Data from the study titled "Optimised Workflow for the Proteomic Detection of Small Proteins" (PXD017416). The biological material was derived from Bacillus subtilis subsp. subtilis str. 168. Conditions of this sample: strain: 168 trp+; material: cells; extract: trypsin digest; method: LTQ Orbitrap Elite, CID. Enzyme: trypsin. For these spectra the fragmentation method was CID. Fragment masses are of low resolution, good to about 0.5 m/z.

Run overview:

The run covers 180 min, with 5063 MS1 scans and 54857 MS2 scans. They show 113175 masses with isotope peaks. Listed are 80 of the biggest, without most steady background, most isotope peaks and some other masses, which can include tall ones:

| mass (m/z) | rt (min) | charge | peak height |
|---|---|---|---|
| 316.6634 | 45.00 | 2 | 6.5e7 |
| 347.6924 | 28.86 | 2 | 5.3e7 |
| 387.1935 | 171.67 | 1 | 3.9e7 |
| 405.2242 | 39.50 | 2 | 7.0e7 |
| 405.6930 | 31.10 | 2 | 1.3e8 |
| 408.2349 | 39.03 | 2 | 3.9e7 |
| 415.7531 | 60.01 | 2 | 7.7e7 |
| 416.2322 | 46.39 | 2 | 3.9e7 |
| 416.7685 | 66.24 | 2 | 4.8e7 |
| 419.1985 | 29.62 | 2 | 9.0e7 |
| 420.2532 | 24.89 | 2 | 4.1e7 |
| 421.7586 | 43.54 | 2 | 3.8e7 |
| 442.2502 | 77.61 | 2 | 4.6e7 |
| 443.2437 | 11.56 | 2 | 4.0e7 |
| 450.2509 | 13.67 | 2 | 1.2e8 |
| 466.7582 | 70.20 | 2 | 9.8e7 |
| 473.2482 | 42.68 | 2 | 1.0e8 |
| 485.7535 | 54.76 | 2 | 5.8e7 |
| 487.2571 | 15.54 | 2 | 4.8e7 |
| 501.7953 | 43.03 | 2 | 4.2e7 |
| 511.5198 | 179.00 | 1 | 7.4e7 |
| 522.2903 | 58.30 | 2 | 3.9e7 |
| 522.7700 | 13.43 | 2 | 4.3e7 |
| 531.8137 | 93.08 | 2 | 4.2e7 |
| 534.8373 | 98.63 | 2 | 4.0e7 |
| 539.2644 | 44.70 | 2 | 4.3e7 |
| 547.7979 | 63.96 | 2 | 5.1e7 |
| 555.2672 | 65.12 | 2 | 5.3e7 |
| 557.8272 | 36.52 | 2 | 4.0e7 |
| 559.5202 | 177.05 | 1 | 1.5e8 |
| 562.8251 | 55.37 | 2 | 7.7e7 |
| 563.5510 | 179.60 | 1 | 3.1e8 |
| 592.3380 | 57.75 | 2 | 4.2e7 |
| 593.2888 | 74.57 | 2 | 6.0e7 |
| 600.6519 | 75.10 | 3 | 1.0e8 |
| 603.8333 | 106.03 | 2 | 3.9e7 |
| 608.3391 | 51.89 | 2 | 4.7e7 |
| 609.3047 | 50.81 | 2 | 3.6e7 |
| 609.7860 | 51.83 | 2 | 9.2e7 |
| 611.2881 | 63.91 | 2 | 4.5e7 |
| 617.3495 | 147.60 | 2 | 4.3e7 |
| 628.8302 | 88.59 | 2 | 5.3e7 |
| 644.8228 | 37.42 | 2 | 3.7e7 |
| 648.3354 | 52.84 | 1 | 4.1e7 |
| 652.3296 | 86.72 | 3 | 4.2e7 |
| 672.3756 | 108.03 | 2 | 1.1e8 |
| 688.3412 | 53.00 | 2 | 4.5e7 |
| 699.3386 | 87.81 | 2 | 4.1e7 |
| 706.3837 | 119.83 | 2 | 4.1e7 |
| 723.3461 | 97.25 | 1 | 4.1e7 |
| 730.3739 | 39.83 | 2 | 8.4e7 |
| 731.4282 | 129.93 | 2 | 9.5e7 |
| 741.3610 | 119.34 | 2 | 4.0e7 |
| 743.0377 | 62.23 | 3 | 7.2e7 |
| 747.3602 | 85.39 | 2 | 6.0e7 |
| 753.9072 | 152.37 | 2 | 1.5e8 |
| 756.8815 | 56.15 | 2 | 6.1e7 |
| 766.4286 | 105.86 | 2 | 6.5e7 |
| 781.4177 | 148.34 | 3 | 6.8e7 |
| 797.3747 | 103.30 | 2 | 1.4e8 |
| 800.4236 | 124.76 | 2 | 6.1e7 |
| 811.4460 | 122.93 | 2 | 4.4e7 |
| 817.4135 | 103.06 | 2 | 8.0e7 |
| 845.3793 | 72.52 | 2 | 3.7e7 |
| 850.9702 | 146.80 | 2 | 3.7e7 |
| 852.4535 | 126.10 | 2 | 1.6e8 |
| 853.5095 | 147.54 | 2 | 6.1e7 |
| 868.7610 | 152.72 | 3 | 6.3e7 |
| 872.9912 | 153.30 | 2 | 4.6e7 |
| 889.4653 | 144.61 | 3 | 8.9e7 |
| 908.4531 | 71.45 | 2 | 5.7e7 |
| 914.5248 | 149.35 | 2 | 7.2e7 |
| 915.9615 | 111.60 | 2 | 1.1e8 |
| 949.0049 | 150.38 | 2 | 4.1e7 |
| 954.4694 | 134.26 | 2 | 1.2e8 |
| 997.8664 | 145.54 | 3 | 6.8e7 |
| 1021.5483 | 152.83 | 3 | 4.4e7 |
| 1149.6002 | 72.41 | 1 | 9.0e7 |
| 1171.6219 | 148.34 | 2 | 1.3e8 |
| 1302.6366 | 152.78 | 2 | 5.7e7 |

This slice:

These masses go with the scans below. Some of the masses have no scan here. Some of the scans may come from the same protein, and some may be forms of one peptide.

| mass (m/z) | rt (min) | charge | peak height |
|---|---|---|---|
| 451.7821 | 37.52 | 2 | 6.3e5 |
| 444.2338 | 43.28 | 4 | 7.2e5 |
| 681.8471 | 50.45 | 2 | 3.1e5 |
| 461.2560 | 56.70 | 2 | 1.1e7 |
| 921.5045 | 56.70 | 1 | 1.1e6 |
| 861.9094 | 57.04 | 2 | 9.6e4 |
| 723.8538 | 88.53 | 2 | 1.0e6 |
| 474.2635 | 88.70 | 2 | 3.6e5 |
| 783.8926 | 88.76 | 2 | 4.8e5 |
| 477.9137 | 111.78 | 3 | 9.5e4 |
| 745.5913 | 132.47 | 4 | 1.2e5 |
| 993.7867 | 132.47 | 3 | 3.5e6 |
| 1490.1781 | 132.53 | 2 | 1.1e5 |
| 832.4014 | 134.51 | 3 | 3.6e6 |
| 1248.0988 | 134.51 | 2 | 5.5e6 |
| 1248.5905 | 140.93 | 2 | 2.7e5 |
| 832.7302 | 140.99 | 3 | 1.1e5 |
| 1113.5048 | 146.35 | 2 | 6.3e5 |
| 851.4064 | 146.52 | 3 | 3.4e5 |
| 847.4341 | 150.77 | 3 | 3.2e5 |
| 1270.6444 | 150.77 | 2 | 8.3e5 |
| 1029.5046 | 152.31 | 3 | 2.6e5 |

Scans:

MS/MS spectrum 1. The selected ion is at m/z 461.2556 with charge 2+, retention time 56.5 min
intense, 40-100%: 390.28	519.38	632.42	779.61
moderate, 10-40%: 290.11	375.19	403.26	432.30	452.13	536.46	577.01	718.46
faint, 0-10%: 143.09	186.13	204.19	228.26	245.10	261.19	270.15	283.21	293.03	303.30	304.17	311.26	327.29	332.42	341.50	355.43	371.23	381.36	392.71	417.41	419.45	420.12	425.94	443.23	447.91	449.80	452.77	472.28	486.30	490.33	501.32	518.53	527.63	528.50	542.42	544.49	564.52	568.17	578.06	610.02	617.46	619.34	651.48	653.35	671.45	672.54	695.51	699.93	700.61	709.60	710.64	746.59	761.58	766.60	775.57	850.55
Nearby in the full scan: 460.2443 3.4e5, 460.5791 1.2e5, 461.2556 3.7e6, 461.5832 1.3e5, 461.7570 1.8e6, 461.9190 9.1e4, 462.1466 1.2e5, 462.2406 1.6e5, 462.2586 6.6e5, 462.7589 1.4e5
Leading candidate: AAFLSEVGK
Certainty: very high, 99%
Interpreted peaks:
ion	m/z
y2+	204.19
y3+	303.30
y4+	432.30
y5+	519.38
y6+	632.42
y7+	779.61
y7++	390.28
y8+	850.55
y8++	425.94
b2+	143.09
b3+	290.11
b4+	403.26
b5+	490.33
b6+	619.34
b7+	718.46
b8+	775.57
y2-H2O+	186.13
b5-H2O+	472.28
precursor-H2O++	452.13

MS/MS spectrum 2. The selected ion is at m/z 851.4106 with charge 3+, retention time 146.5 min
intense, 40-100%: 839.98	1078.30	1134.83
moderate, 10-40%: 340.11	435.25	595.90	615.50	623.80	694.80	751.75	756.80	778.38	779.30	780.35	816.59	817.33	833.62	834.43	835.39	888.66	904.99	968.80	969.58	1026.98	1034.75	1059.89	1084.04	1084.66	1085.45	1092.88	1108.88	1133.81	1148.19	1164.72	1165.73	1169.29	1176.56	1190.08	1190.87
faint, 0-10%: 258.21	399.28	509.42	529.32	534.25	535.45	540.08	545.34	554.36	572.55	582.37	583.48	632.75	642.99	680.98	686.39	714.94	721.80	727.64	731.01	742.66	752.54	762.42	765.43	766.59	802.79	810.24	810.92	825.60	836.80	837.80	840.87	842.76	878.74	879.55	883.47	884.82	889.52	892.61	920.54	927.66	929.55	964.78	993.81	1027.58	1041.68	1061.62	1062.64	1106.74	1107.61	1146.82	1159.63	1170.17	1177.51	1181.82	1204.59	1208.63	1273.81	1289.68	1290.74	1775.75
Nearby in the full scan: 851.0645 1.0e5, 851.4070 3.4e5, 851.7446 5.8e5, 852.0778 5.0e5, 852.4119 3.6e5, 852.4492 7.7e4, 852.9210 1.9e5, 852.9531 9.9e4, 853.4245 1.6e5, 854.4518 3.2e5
Leading candidate: [Carbamidomethyl]-FYTEEGNYDIVGNNTPVFFIR
Certainty: moderate, 65%
Interpreted peaks:
ion	m/z
y3+	435.25
y4+	582.37
y6+	778.38
y9++	554.36
y10+	1164.72
y19++	1092.88
b8+	1061.62
b9+	1176.56
b10+	1289.68
b11++	694.80
b18++	1059.89
y19-H2O++	1084.04
y20-H2O++	1165.73
a2+	340.11
b8+ 13C	1062.64
b9+ 13C	1177.51

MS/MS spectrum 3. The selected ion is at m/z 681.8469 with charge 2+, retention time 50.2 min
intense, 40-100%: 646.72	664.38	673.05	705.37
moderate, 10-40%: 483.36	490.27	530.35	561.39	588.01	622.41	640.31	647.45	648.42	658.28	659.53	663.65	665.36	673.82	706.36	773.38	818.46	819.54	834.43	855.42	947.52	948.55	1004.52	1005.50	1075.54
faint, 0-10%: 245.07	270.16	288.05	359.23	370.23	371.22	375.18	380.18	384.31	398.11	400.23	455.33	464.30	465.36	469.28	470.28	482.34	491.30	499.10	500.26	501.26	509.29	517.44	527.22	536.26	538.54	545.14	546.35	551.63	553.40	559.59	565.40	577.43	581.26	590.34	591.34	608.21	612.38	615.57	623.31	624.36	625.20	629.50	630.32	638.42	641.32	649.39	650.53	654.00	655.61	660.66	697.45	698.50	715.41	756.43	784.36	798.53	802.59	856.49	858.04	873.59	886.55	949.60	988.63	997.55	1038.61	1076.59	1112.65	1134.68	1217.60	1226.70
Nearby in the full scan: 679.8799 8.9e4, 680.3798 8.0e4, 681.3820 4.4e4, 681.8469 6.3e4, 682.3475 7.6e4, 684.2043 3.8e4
Leading candidate: STVAGELGSADTVR
Certainty: very high, 99%
Interpreted peaks:
ion	m/z
y3+	375.18
y4+	490.27
y5+	561.39
y6+	648.42
y7+	705.37
y8+	818.46
y9+	947.52
y10+	1004.52
y11+	1075.54
y12++	588.01
b4+	359.23
b6+	545.14
b7+	658.28
b8+	715.41
b10+	873.59
y13-H2O++	629.50
b3-H2O+	270.16
b6-H2O+	527.22
b7-H2O+	640.31
b8-H2O+	697.45
b9-H2O+	784.36
b10-H2O+	855.42
precursor-H2O++	673.05
y4+ 13C	491.30
b7-H2O+ 13C	641.32
y6+ 13C	649.39
y7+ 13C	706.36
y8+ 13C	819.54
b10-H2O+ 13C	856.49
y10+ 13C	1005.50
y11+ 13C	1076.59

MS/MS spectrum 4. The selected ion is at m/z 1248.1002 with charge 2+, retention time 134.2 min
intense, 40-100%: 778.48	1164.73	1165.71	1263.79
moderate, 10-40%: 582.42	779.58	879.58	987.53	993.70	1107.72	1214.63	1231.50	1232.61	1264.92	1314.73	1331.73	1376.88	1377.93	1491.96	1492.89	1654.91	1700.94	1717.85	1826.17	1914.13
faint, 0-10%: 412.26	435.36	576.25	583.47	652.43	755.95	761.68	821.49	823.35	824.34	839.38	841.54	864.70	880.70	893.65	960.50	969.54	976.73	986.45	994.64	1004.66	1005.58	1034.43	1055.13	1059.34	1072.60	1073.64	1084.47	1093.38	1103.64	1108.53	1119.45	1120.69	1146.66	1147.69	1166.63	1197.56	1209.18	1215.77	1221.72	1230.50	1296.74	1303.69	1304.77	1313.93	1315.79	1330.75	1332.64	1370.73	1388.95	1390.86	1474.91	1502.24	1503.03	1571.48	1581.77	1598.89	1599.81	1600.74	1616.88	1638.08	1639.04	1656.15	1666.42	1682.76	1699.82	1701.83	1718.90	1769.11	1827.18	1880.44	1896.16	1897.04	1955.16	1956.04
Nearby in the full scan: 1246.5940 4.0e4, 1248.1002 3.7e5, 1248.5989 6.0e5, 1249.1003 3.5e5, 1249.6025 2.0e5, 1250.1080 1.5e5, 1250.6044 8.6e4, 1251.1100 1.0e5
Leading candidate: FYTEEGNYDIVGNNTPVFFIR
Certainty: very high, 99%
Interpreted peaks:
ion	m/z
y3+	435.36
y4+	582.42
y6+	778.48
y7+	879.58
y8+	993.70
y9+	1107.72
y10+	1164.73
y11+	1263.79
y12+	1376.88
y13+	1491.96
y14+	1654.91
y15+	1769.11
y16+	1826.17
y17+	1955.16
b3+	412.26
b7+	841.54
b9+	1119.45
b10+	1232.61
b11+	1331.73
b14+	1616.88
b15+	1717.85
b17+	1914.13
y10-H2O+	1146.66
y10-NH3+	1147.69
y13-NH3+	1474.91
b5-H2O+	652.43
b7-H2O+	823.35
b7-NH3+	824.34
b8-H2O+	986.45
b8-NH3+	987.53
b10-H2O+	1214.63
b11-NH3+	1314.73
b12-H2O+	1370.73
b14-H2O+	1598.89
b15-H2O+	1699.82
b15-NH3+	1700.94
a11+	1303.69
y4+ 13C	583.47
y6+ 13C	779.58
y7+ 13C	880.70
y8+ 13C	994.64
y9+ 13C	1108.53
y10+ 13C	1165.71
b10-H2O+ 13C	1215.77
y11+ 13C	1264.92
b11-NH3+ 13C	1315.79
b11+ 13C	1332.64
y12+ 13C	1377.93
y13+ 13C	1492.89
b15-NH3+ 13C	1701.83
b15+ 13C	1718.90
y16+ 13C	1827.18
y17+ 13C	1956.04

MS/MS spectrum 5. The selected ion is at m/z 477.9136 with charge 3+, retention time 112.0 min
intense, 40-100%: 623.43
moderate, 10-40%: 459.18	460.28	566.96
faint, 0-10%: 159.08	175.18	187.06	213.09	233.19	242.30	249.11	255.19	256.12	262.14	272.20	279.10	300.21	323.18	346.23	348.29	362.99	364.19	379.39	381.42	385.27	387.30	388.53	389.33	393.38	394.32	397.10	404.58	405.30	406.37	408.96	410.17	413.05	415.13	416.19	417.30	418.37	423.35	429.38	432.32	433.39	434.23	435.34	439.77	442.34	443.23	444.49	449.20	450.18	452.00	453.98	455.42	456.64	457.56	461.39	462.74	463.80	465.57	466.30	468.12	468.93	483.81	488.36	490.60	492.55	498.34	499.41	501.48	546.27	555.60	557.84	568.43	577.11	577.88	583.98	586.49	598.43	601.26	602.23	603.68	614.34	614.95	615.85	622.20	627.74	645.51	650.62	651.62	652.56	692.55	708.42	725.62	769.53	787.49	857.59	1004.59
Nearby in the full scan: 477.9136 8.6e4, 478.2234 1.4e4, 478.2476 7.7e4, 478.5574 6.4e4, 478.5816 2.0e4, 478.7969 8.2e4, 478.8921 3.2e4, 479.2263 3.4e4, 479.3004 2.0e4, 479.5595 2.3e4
Leading candidate: DAIKFPDFIHTQ
Certainty: very high, 99%
Interpreted peaks:
ion	m/z
y3+	385.27
y4+	498.34
y5+	645.51
y9++	566.96
y10++	623.43
b2+	187.06
b3+	300.21
b7+	787.49
b7++	394.32
b8-H2O++ or b8-NH3++	459.18
y4+ 13C	499.41

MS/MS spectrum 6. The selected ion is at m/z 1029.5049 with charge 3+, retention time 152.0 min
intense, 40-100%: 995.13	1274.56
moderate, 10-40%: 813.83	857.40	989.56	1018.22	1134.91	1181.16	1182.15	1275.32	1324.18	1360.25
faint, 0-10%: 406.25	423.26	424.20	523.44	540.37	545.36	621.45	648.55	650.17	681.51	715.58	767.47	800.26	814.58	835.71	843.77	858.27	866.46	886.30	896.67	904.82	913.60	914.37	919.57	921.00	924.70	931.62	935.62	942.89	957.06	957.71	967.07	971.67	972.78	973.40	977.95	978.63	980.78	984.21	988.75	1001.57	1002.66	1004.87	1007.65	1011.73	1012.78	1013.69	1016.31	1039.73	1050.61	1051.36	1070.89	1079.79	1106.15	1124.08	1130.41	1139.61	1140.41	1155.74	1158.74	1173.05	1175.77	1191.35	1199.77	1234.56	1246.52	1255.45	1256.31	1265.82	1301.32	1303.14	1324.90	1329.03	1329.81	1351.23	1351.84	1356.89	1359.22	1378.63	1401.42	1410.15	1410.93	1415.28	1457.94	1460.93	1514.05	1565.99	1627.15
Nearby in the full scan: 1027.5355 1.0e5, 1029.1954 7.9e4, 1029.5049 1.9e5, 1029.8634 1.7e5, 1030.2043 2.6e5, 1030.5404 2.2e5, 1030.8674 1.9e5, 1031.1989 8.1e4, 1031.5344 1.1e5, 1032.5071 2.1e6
Leading candidate: [Carbamidomethyl]-NPTAVWDFWSLSPESLHQVTILMSDR
Certainty: high, 85%
Interpreted peaks:
ion	m/z
y5+	621.45
y14++	813.83
y15++	857.40
y16++	913.60
y17++	957.06
y20++	1181.16
y21++	1274.56
y23++	1359.22
y25+++	972.78
b5+	540.37

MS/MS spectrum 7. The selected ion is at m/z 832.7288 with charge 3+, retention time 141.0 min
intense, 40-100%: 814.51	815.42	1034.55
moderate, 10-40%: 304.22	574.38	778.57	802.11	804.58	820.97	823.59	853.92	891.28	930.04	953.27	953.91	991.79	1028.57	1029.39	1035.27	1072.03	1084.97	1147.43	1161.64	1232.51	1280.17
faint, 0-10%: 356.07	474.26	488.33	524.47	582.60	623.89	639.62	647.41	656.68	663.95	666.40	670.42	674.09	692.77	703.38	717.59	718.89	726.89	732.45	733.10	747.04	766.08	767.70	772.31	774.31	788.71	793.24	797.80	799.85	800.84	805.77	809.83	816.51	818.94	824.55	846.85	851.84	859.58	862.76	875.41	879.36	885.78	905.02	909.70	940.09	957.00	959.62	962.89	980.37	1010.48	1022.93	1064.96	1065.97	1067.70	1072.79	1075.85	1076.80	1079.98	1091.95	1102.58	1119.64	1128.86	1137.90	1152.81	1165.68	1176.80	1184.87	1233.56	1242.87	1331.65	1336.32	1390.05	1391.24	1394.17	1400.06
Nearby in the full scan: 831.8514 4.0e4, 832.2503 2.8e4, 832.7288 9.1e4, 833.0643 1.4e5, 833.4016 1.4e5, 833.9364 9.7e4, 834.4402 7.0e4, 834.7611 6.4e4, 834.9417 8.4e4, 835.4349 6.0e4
Leading candidate: FYTEEGNYDIVGN[Deamidated]NTPVFFIR
Certainty: low, 40%
Other candidates: FYTEEGNYDIVGNN[Deamidated]TPVFFIR - very low, 30%
The site of the modification is ambiguous.
Interpreted peaks, taking the likeliest candidate:
ion	m/z
y6+	778.57
y7+	879.36
y10+	1165.68
y13++	747.04
b5+	670.42
b10+	1232.51
b11+	1331.65
b20++	1161.64
y10-H2O++	574.38
b20-H2O++	1152.81
b10+ 13C	1233.56

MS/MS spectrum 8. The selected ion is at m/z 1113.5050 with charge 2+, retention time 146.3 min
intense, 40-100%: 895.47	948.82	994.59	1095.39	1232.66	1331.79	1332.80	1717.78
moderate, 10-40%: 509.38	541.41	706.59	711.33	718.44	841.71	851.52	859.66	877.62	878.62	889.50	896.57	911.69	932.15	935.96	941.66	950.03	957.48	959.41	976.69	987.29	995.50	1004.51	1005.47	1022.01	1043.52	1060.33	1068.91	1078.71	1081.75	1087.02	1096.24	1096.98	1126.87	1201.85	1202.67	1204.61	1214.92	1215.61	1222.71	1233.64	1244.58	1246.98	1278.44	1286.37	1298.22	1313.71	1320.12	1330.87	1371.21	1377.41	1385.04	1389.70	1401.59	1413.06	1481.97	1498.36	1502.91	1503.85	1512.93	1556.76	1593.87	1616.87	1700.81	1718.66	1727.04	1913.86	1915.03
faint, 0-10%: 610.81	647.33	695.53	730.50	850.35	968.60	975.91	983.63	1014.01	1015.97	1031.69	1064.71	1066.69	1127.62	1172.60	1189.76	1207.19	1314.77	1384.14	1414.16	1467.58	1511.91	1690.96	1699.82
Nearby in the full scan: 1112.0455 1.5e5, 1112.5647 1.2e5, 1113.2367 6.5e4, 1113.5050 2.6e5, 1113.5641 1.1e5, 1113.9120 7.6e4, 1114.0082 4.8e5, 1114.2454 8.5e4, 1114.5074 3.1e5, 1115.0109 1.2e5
Relative to scan 4, the neutral mass is about 269.19 Da lighter. Recurring here: scan 4's b10+, b11+, b14+, b15+ and b17+. Moved by the same mass: scan 4's y6+ to 509.38 (y4+ here), y10+ to 895.47 (y8+ here), y11+ to 994.59 (y9+ here), y13+ to 1222.71 (y11+ here), y16+ to 1556.76 (y14+ here).
Leading candidate: FYTEEGNYDIVGNNTPVFF
Certainty: very high, 99%
Interpreted peaks:
ion	m/z
y4+	509.38
y8+	895.47
y9+	994.59
y11+	1222.71
y14+	1556.76
b4+	541.41
b8+	1004.51
b10+	1232.66
b11+	1331.79
b14+	1616.87
b15+	1717.78
b17+	1913.86
b10-NH3+	1215.61
b11-H2O+	1313.71
b15-H2O+	1699.82
b15-NH3+	1700.81
a10+ or y11-H2O+	1204.61
y8+ 13C	896.57
y9+ 13C	995.50
b8+ 13C	1005.47
b10+ 13C	1233.64
b11-H2O+ 13C	1314.77
b11+ 13C	1332.80
b15+ 13C	1718.66
b17+ 13C	1915.03

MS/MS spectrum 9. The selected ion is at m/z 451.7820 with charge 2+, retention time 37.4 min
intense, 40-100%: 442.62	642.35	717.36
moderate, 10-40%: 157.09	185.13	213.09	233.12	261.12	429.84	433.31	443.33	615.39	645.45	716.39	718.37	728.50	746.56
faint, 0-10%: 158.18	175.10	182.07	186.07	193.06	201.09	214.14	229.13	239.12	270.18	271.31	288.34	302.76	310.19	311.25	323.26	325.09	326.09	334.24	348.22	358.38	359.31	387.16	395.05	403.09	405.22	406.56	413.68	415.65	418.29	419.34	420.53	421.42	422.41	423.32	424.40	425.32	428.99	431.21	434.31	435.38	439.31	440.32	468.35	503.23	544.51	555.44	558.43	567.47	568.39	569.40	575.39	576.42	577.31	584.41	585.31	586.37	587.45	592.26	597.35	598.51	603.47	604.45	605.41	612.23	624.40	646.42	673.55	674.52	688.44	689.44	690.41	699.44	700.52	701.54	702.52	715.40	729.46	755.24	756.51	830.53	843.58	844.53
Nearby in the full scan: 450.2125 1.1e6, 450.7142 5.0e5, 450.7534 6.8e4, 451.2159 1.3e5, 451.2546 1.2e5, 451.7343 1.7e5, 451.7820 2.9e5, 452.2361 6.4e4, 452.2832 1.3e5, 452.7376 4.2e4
Leading candidate: RTPLFIR
Certainty: moderate, 70%
Interpreted peaks:
ion	m/z
y1+	175.10
y5+	645.45
y5++	323.26
y6+	746.56
b4+	468.35
b5+	615.39
b6+	728.50
y1-H2O+	157.09
y2-H2O+	270.18
y2-NH3+	271.31
y3-NH3+	418.29
a6+	700.52
precursor-H2O++	442.62
y5+ 13C	646.42

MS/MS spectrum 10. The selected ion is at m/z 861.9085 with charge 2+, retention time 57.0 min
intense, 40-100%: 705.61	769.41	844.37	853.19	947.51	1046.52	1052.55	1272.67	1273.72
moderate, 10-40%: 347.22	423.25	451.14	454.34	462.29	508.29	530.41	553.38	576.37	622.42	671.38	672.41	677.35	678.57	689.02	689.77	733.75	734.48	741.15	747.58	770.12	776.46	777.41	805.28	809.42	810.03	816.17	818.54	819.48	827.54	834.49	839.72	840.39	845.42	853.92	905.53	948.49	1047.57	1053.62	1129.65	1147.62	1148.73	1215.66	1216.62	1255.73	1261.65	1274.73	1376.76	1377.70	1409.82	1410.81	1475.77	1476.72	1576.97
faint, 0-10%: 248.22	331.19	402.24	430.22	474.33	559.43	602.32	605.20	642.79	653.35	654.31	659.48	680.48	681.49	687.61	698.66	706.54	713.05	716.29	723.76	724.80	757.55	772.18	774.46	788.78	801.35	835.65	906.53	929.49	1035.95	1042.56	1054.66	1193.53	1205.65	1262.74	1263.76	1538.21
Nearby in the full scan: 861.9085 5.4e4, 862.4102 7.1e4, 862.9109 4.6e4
Leading candidate: [Carbamidomethyl]-GAGAHGYFEVTNDVTK
Certainty: moderate, 80%
Interpreted peaks:
ion	m/z
y2+	248.22
y3+	347.22
y4+	462.29
y5+	576.37
y6+	677.35
y7+	776.46
y8+	905.53
y9+	1052.55
y10+	1215.66
y11+	1272.67
y12+	1409.82
y12++	705.61
y13++	741.15
y14++	769.41
b5+	451.14
b6+	508.29
b7+	671.38
b8+	818.54
b9+	947.51
b9++	474.33
b10+	1046.52
b11+	1147.62
b12+	1261.65
b13+	1376.76
b13++	689.02
b14+	1475.77
b7-H2O+	653.35
b9-H2O+	929.49
b11-H2O+	1129.65
a5+	423.25
precursor-H2O++	853.19
b7+ 13C	672.41
y7+ 13C	777.41
b8+ 13C	819.48
y8+ 13C	906.53
b9+ 13C	948.49
b10+ 13C	1047.57
y9+ 13C	1053.62
b11+ 13C	1148.73
y10+ 13C	1216.62
b12+ 13C	1262.74
y11+ 13C	1273.72
b13+ 13C	1377.70
y12+ 13C	1410.81
b14+ 13C	1476.72

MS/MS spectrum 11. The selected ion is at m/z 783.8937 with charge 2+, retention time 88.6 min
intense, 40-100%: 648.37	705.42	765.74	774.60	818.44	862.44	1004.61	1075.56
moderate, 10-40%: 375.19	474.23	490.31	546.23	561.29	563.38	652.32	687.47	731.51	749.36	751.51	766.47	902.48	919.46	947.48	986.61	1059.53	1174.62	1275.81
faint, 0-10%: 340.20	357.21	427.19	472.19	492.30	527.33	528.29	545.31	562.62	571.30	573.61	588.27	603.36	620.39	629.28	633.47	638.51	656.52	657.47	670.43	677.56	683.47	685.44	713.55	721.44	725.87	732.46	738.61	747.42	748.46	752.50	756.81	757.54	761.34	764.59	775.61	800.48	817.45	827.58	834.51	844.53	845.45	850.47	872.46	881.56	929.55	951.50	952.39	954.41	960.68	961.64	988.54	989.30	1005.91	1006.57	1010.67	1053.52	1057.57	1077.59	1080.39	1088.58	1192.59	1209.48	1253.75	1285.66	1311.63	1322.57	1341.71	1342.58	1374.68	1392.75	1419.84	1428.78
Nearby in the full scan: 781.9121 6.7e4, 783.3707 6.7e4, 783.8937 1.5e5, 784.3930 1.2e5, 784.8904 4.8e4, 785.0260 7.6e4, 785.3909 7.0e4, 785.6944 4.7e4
Leading candidate: [Carbamidomethyl]-FSTVAGELGSADTVR
Certainty: low, 45%
Interpreted peaks:
ion	m/z
y4+	490.31
y5+	561.29
y6+	648.37
y7+	705.42
y8+	818.44
y9+	947.48
y10+	1004.61
y11+	1075.56
y12+	1174.62
y13+	1275.81
b4+	492.30
b5+	563.38
b6+	620.39
b7+	749.36
b8+	862.44
b9+	919.46
b10+	1006.57
b11+	1077.59
b12+	1192.59
b14+	1392.75
y3-H2O+	357.21
y4-H2O+	472.19
y8-H2O+	800.48
y9-H2O+	929.55
y11-H2O+	1057.57
b5-H2O+	545.31
b5-NH3+	546.23
b8-H2O+	844.53
b10-H2O+	988.54
b11-H2O+	1059.53
b14-H2O+	1374.68
b3-H2O+ or y3+	375.19
b4-H2O+ or y9++	474.23
precursor-H2O++	774.60

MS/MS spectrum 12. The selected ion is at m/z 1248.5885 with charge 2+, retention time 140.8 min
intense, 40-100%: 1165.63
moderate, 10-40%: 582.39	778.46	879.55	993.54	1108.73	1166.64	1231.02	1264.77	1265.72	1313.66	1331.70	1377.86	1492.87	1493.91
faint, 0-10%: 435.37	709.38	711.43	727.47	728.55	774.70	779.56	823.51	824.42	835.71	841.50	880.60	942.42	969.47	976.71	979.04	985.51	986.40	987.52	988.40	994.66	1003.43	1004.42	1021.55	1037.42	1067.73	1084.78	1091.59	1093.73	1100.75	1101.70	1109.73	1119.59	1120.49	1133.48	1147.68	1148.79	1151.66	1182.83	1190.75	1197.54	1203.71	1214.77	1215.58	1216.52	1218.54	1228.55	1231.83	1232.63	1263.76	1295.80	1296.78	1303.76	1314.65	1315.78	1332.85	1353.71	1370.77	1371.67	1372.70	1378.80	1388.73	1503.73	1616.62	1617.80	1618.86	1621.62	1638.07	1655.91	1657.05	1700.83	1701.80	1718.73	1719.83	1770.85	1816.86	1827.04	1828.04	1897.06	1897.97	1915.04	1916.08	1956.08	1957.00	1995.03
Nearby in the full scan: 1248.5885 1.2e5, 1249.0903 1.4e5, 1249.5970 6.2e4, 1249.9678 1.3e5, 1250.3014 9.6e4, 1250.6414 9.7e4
Against scan 4, the neutral mass is about 0.98 Da heavier. Recurring here: scan 4's b9+, b10+, b11+, y3+, y4+, y6+, y7+ and y8+.
Leading candidate: FYTEEGNYDIVGN[Deamidated]NTPVFFIR
Certainty: high, 90%
Other candidates: FYTEEGNYDIVGNN[Deamidated]TPVFFIR - very low, 10%
The site of the modification is ambiguous.
Interpreted peaks, taking the likeliest candidate:
ion	m/z
y3+	435.37
y4+	582.39
y6+	778.46
y7+	879.55
y8+	993.54
y9+	1108.73
y10+	1165.63
y11+	1264.77
y12+	1377.86
y13+	1492.87
y14+	1655.91
y16+	1827.04
y17+	1956.08
y19++	1093.73
b6+	727.47
b7+	841.50
b8+	1004.42
b9+	1119.59
b10+	1232.63
b11+	1331.70
b12+	1388.73
b13+	1503.73
b14+	1617.80
b15+	1718.73
b17+	1915.04
y10-H2O+	1147.68
b6-H2O+	709.38
b7-NH3+	824.42
b8-H2O+	986.40
b8-NH3+	987.52
b10-NH3+	1215.58
b11-H2O+	1313.66
b15-H2O+	1700.83
y6+ 13C	779.56
y7+ 13C	880.60
b8-NH3+ 13C	988.40
y8+ 13C	994.66
y9+ 13C	1109.73
b9+ 13C	1120.49
y10+ 13C	1166.64
b10-NH3+ 13C	1216.52
y11+ 13C	1265.72
b11+ 13C	1332.85
y12+ 13C	1378.80
y13+ 13C	1493.91
b14+ 13C	1618.86
y14+ 13C	1657.05
b15+ 13C	1719.83
b17+ 13C	1916.08
y17+ 13C	1957.00

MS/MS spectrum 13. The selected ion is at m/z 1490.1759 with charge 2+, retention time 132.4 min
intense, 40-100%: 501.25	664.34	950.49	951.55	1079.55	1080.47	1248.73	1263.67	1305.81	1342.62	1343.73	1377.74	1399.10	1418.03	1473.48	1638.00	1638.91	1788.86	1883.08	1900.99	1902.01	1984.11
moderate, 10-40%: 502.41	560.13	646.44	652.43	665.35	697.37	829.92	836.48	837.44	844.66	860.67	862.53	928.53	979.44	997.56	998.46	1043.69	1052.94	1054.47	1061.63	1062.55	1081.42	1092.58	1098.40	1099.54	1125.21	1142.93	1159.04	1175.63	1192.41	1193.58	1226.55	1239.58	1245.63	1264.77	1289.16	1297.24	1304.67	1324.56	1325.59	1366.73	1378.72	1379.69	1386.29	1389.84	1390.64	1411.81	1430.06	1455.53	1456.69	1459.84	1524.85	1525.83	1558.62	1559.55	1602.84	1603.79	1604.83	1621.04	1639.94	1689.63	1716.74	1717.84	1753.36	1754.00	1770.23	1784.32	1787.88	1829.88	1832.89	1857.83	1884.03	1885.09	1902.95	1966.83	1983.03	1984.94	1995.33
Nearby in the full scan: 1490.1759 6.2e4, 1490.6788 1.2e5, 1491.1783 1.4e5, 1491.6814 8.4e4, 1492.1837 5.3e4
Leading candidate: IAGENPDYHTEDLFNAIENGDYPAWK
Certainty: very high, 99%
Interpreted peaks:
ion	m/z
y4+	501.25
y5+	664.34
y7+	836.48
y8+	950.49
y9+	1079.55
y10+	1192.41
y11+	1263.67
y12+	1377.74
y13+	1524.85
y14+	1638.00
y17+	1983.03
b7+	697.37
b8+	860.67
b9+	997.56
b10+	1098.40
b12+	1342.62
b13+	1455.53
b14+	1602.84
b15+	1716.74
b16+	1787.88
b17+	1900.99
y5-H2O+	646.44
y10-NH3+	1175.63
y11-H2O+	1245.63
b9-H2O+	979.44
b12-H2O+	1324.56
y4+ 13C	502.41
y5+ 13C	665.35
y7+ 13C	837.44
y10+ 13C	1193.58
y11+ 13C	1264.77
b12+ 13C	1343.73
y12+ 13C	1378.72
b13+ 13C	1456.69
y13+ 13C	1525.83
b14+ 13C	1603.79
y14+ 13C	1638.91
b17+ 13C	1902.01
y17+ 13C	1984.11

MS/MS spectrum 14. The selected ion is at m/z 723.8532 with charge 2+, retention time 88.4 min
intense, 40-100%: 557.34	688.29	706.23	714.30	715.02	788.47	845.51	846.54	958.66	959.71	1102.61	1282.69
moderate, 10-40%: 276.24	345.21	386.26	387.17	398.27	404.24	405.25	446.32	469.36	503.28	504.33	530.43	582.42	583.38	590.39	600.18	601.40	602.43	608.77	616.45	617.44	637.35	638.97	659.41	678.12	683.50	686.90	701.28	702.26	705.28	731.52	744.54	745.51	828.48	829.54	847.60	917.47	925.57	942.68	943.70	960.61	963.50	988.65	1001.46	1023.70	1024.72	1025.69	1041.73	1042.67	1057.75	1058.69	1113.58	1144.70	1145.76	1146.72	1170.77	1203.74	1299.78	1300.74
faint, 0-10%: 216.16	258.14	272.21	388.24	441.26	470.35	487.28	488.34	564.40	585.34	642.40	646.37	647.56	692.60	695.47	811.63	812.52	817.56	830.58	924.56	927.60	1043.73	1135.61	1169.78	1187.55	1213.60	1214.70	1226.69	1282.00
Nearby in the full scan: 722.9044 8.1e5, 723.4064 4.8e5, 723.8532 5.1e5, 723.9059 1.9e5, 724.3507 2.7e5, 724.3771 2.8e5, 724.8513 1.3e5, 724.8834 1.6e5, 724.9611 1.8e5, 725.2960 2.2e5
Leading candidate: [Carbamidomethyl]-WTNAEGEGVWIK
Certainty: high, 85%
Interpreted peaks:
ion	m/z
y3+	446.32
y5+	602.43
y6+	731.52
y7+	788.47
y8+	917.47
y9+	988.65
y10+	1102.61
y11+	1203.74
b2+	345.21
b4+	530.43
b5+	659.41
b7+	845.51
b9+	1001.46
b10+	1187.55
b11+	1300.74
y5-NH3+	585.34
b3-H2O+	441.26
a1+	216.16
precursor-H2O++	715.02

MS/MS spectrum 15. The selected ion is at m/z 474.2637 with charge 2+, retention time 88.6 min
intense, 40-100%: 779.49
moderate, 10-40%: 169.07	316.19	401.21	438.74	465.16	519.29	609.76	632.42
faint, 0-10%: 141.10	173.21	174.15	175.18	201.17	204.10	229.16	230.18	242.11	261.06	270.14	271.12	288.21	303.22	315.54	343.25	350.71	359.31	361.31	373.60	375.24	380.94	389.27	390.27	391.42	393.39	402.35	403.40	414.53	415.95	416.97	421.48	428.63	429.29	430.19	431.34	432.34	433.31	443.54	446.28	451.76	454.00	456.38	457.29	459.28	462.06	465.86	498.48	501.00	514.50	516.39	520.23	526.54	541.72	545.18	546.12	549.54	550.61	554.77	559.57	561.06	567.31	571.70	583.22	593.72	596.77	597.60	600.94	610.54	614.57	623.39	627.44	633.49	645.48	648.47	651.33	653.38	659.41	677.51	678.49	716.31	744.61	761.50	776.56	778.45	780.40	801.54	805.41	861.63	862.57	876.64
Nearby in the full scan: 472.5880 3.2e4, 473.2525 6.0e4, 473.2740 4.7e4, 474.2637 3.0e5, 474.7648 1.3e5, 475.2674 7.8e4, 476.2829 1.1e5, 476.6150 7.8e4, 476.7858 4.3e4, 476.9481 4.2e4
Leading candidate: no peptide assigned

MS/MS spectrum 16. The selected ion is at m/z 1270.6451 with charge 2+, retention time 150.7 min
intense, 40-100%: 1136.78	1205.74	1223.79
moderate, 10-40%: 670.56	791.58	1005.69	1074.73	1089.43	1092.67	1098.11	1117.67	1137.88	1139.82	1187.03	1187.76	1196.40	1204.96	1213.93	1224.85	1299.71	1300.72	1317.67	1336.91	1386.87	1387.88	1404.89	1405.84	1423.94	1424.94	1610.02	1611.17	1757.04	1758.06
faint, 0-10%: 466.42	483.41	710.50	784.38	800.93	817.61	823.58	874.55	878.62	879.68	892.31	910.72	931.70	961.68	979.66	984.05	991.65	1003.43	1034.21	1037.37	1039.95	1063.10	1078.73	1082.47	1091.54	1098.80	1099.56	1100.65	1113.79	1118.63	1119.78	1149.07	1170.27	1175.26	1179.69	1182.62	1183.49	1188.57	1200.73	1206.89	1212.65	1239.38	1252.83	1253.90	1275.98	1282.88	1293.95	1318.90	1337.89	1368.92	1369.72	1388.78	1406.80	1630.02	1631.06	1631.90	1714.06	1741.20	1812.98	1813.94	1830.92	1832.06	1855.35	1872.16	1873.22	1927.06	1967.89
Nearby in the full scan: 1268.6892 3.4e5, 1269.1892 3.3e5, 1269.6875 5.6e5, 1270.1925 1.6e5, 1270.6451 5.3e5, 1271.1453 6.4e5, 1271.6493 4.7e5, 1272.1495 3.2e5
Leading candidate: NPTAVWDFWSLSPESLHQVTIL
Certainty: very high, 99%
Interpreted peaks:
ion	m/z
y6+	710.50
y7+	823.58
y8+	910.72
y10+	1136.78
y11+	1223.79
y12+	1336.91
y13+	1423.94
y14+	1610.02
y15+	1757.04
y16+	1872.16
y21++	1213.93
b5+	483.41
b7+	784.38
b8+	931.70
b9+	1117.67
b11+	1317.67
b12+	1404.89
b16+	1830.92
b5-NH3+	466.42
b9-NH3+	1100.65
b10-NH3+	1187.76
b11-H2O+	1299.71
b12-H2O+	1386.87
b12-NH3+	1387.88
b16-H2O+	1812.98
b21-H2O++	1196.40
y21-H2O++ or b21++	1204.96
b9+ 13C	1118.63
y10+ 13C	1137.88
b10-NH3+ 13C	1188.57
y11+ 13C	1224.85
y12+ 13C	1337.89
b12-NH3+ 13C	1388.78
b12+ 13C	1405.84
y13+ 13C	1424.94
y14+ 13C	1611.17
y15+ 13C	1758.06
b16+ 13C	1832.06
y16+ 13C	1873.22

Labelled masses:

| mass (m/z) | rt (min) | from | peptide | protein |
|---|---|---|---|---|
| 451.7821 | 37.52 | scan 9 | RTPLFIR (uncertain) | katA, if the peptide is right |
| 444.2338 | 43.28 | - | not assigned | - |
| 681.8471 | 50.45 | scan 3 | STVAGELGSADTVR | katA |
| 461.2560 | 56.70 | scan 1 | AAFLSEVGK | katA |
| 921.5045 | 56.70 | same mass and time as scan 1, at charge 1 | AAFLSEVGK | katA |
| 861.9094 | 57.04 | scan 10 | [Carbamidomethyl]-GAGAHGYFEVTNDVTK (uncertain) | katA, if the peptide is right |
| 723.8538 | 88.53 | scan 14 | [Carbamidomethyl]-WTNAEGEGVWIK | katA |
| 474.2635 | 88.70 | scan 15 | not assigned | - |
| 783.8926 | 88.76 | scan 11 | [Carbamidomethyl]-FSTVAGELGSADTVR (only a guess) | katA, if the peptide is right |
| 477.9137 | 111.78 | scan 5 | DAIKFPDFIHTQ | katA |
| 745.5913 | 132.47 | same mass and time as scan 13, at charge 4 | IAGENPDYHTEDLFNAIENGDYPAWK | katA |
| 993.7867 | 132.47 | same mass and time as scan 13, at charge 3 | IAGENPDYHTEDLFNAIENGDYPAWK | katA |
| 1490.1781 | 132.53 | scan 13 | IAGENPDYHTEDLFNAIENGDYPAWK | katA |
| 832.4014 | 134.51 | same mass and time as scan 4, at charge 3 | FYTEEGNYDIVGNNTPVFFIR | katA |
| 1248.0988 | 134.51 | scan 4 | FYTEEGNYDIVGNNTPVFFIR | katA |
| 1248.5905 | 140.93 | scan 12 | FYTEEGNYDIVGN[Deamidated]NTPVFFIR (site uncertain) | katA |
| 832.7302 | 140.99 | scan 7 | FYTEEGNYDIVGN[Deamidated]NTPVFFIR (only a guess) | katA, if the peptide is right |
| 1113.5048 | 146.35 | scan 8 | FYTEEGNYDIVGNNTPVFF | katA |
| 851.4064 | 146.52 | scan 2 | [Carbamidomethyl]-FYTEEGNYDIVGNNTPVFFIR (uncertain) | katA, if the peptide is right |
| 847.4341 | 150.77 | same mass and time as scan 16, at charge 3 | NPTAVWDFWSLSPESLHQVTIL | katA |
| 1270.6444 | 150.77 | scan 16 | NPTAVWDFWSLSPESLHQVTIL | katA |
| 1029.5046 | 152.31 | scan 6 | [Carbamidomethyl]-NPTAVWDFWSLSPESLHQVTILMSDR | katA |

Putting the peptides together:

- Scans 1, 3, 4, 5, 6, 8, 12, 13, 14 and 16: 9 peptides of Vegetative catalase (katA, P26901). These scans cover residues 76-84, 93-106, 115-147, 157-182, 201-212 and 232-257 of its 483 residues. Scans 2, 7, 9, 10 and 11 may belong here too.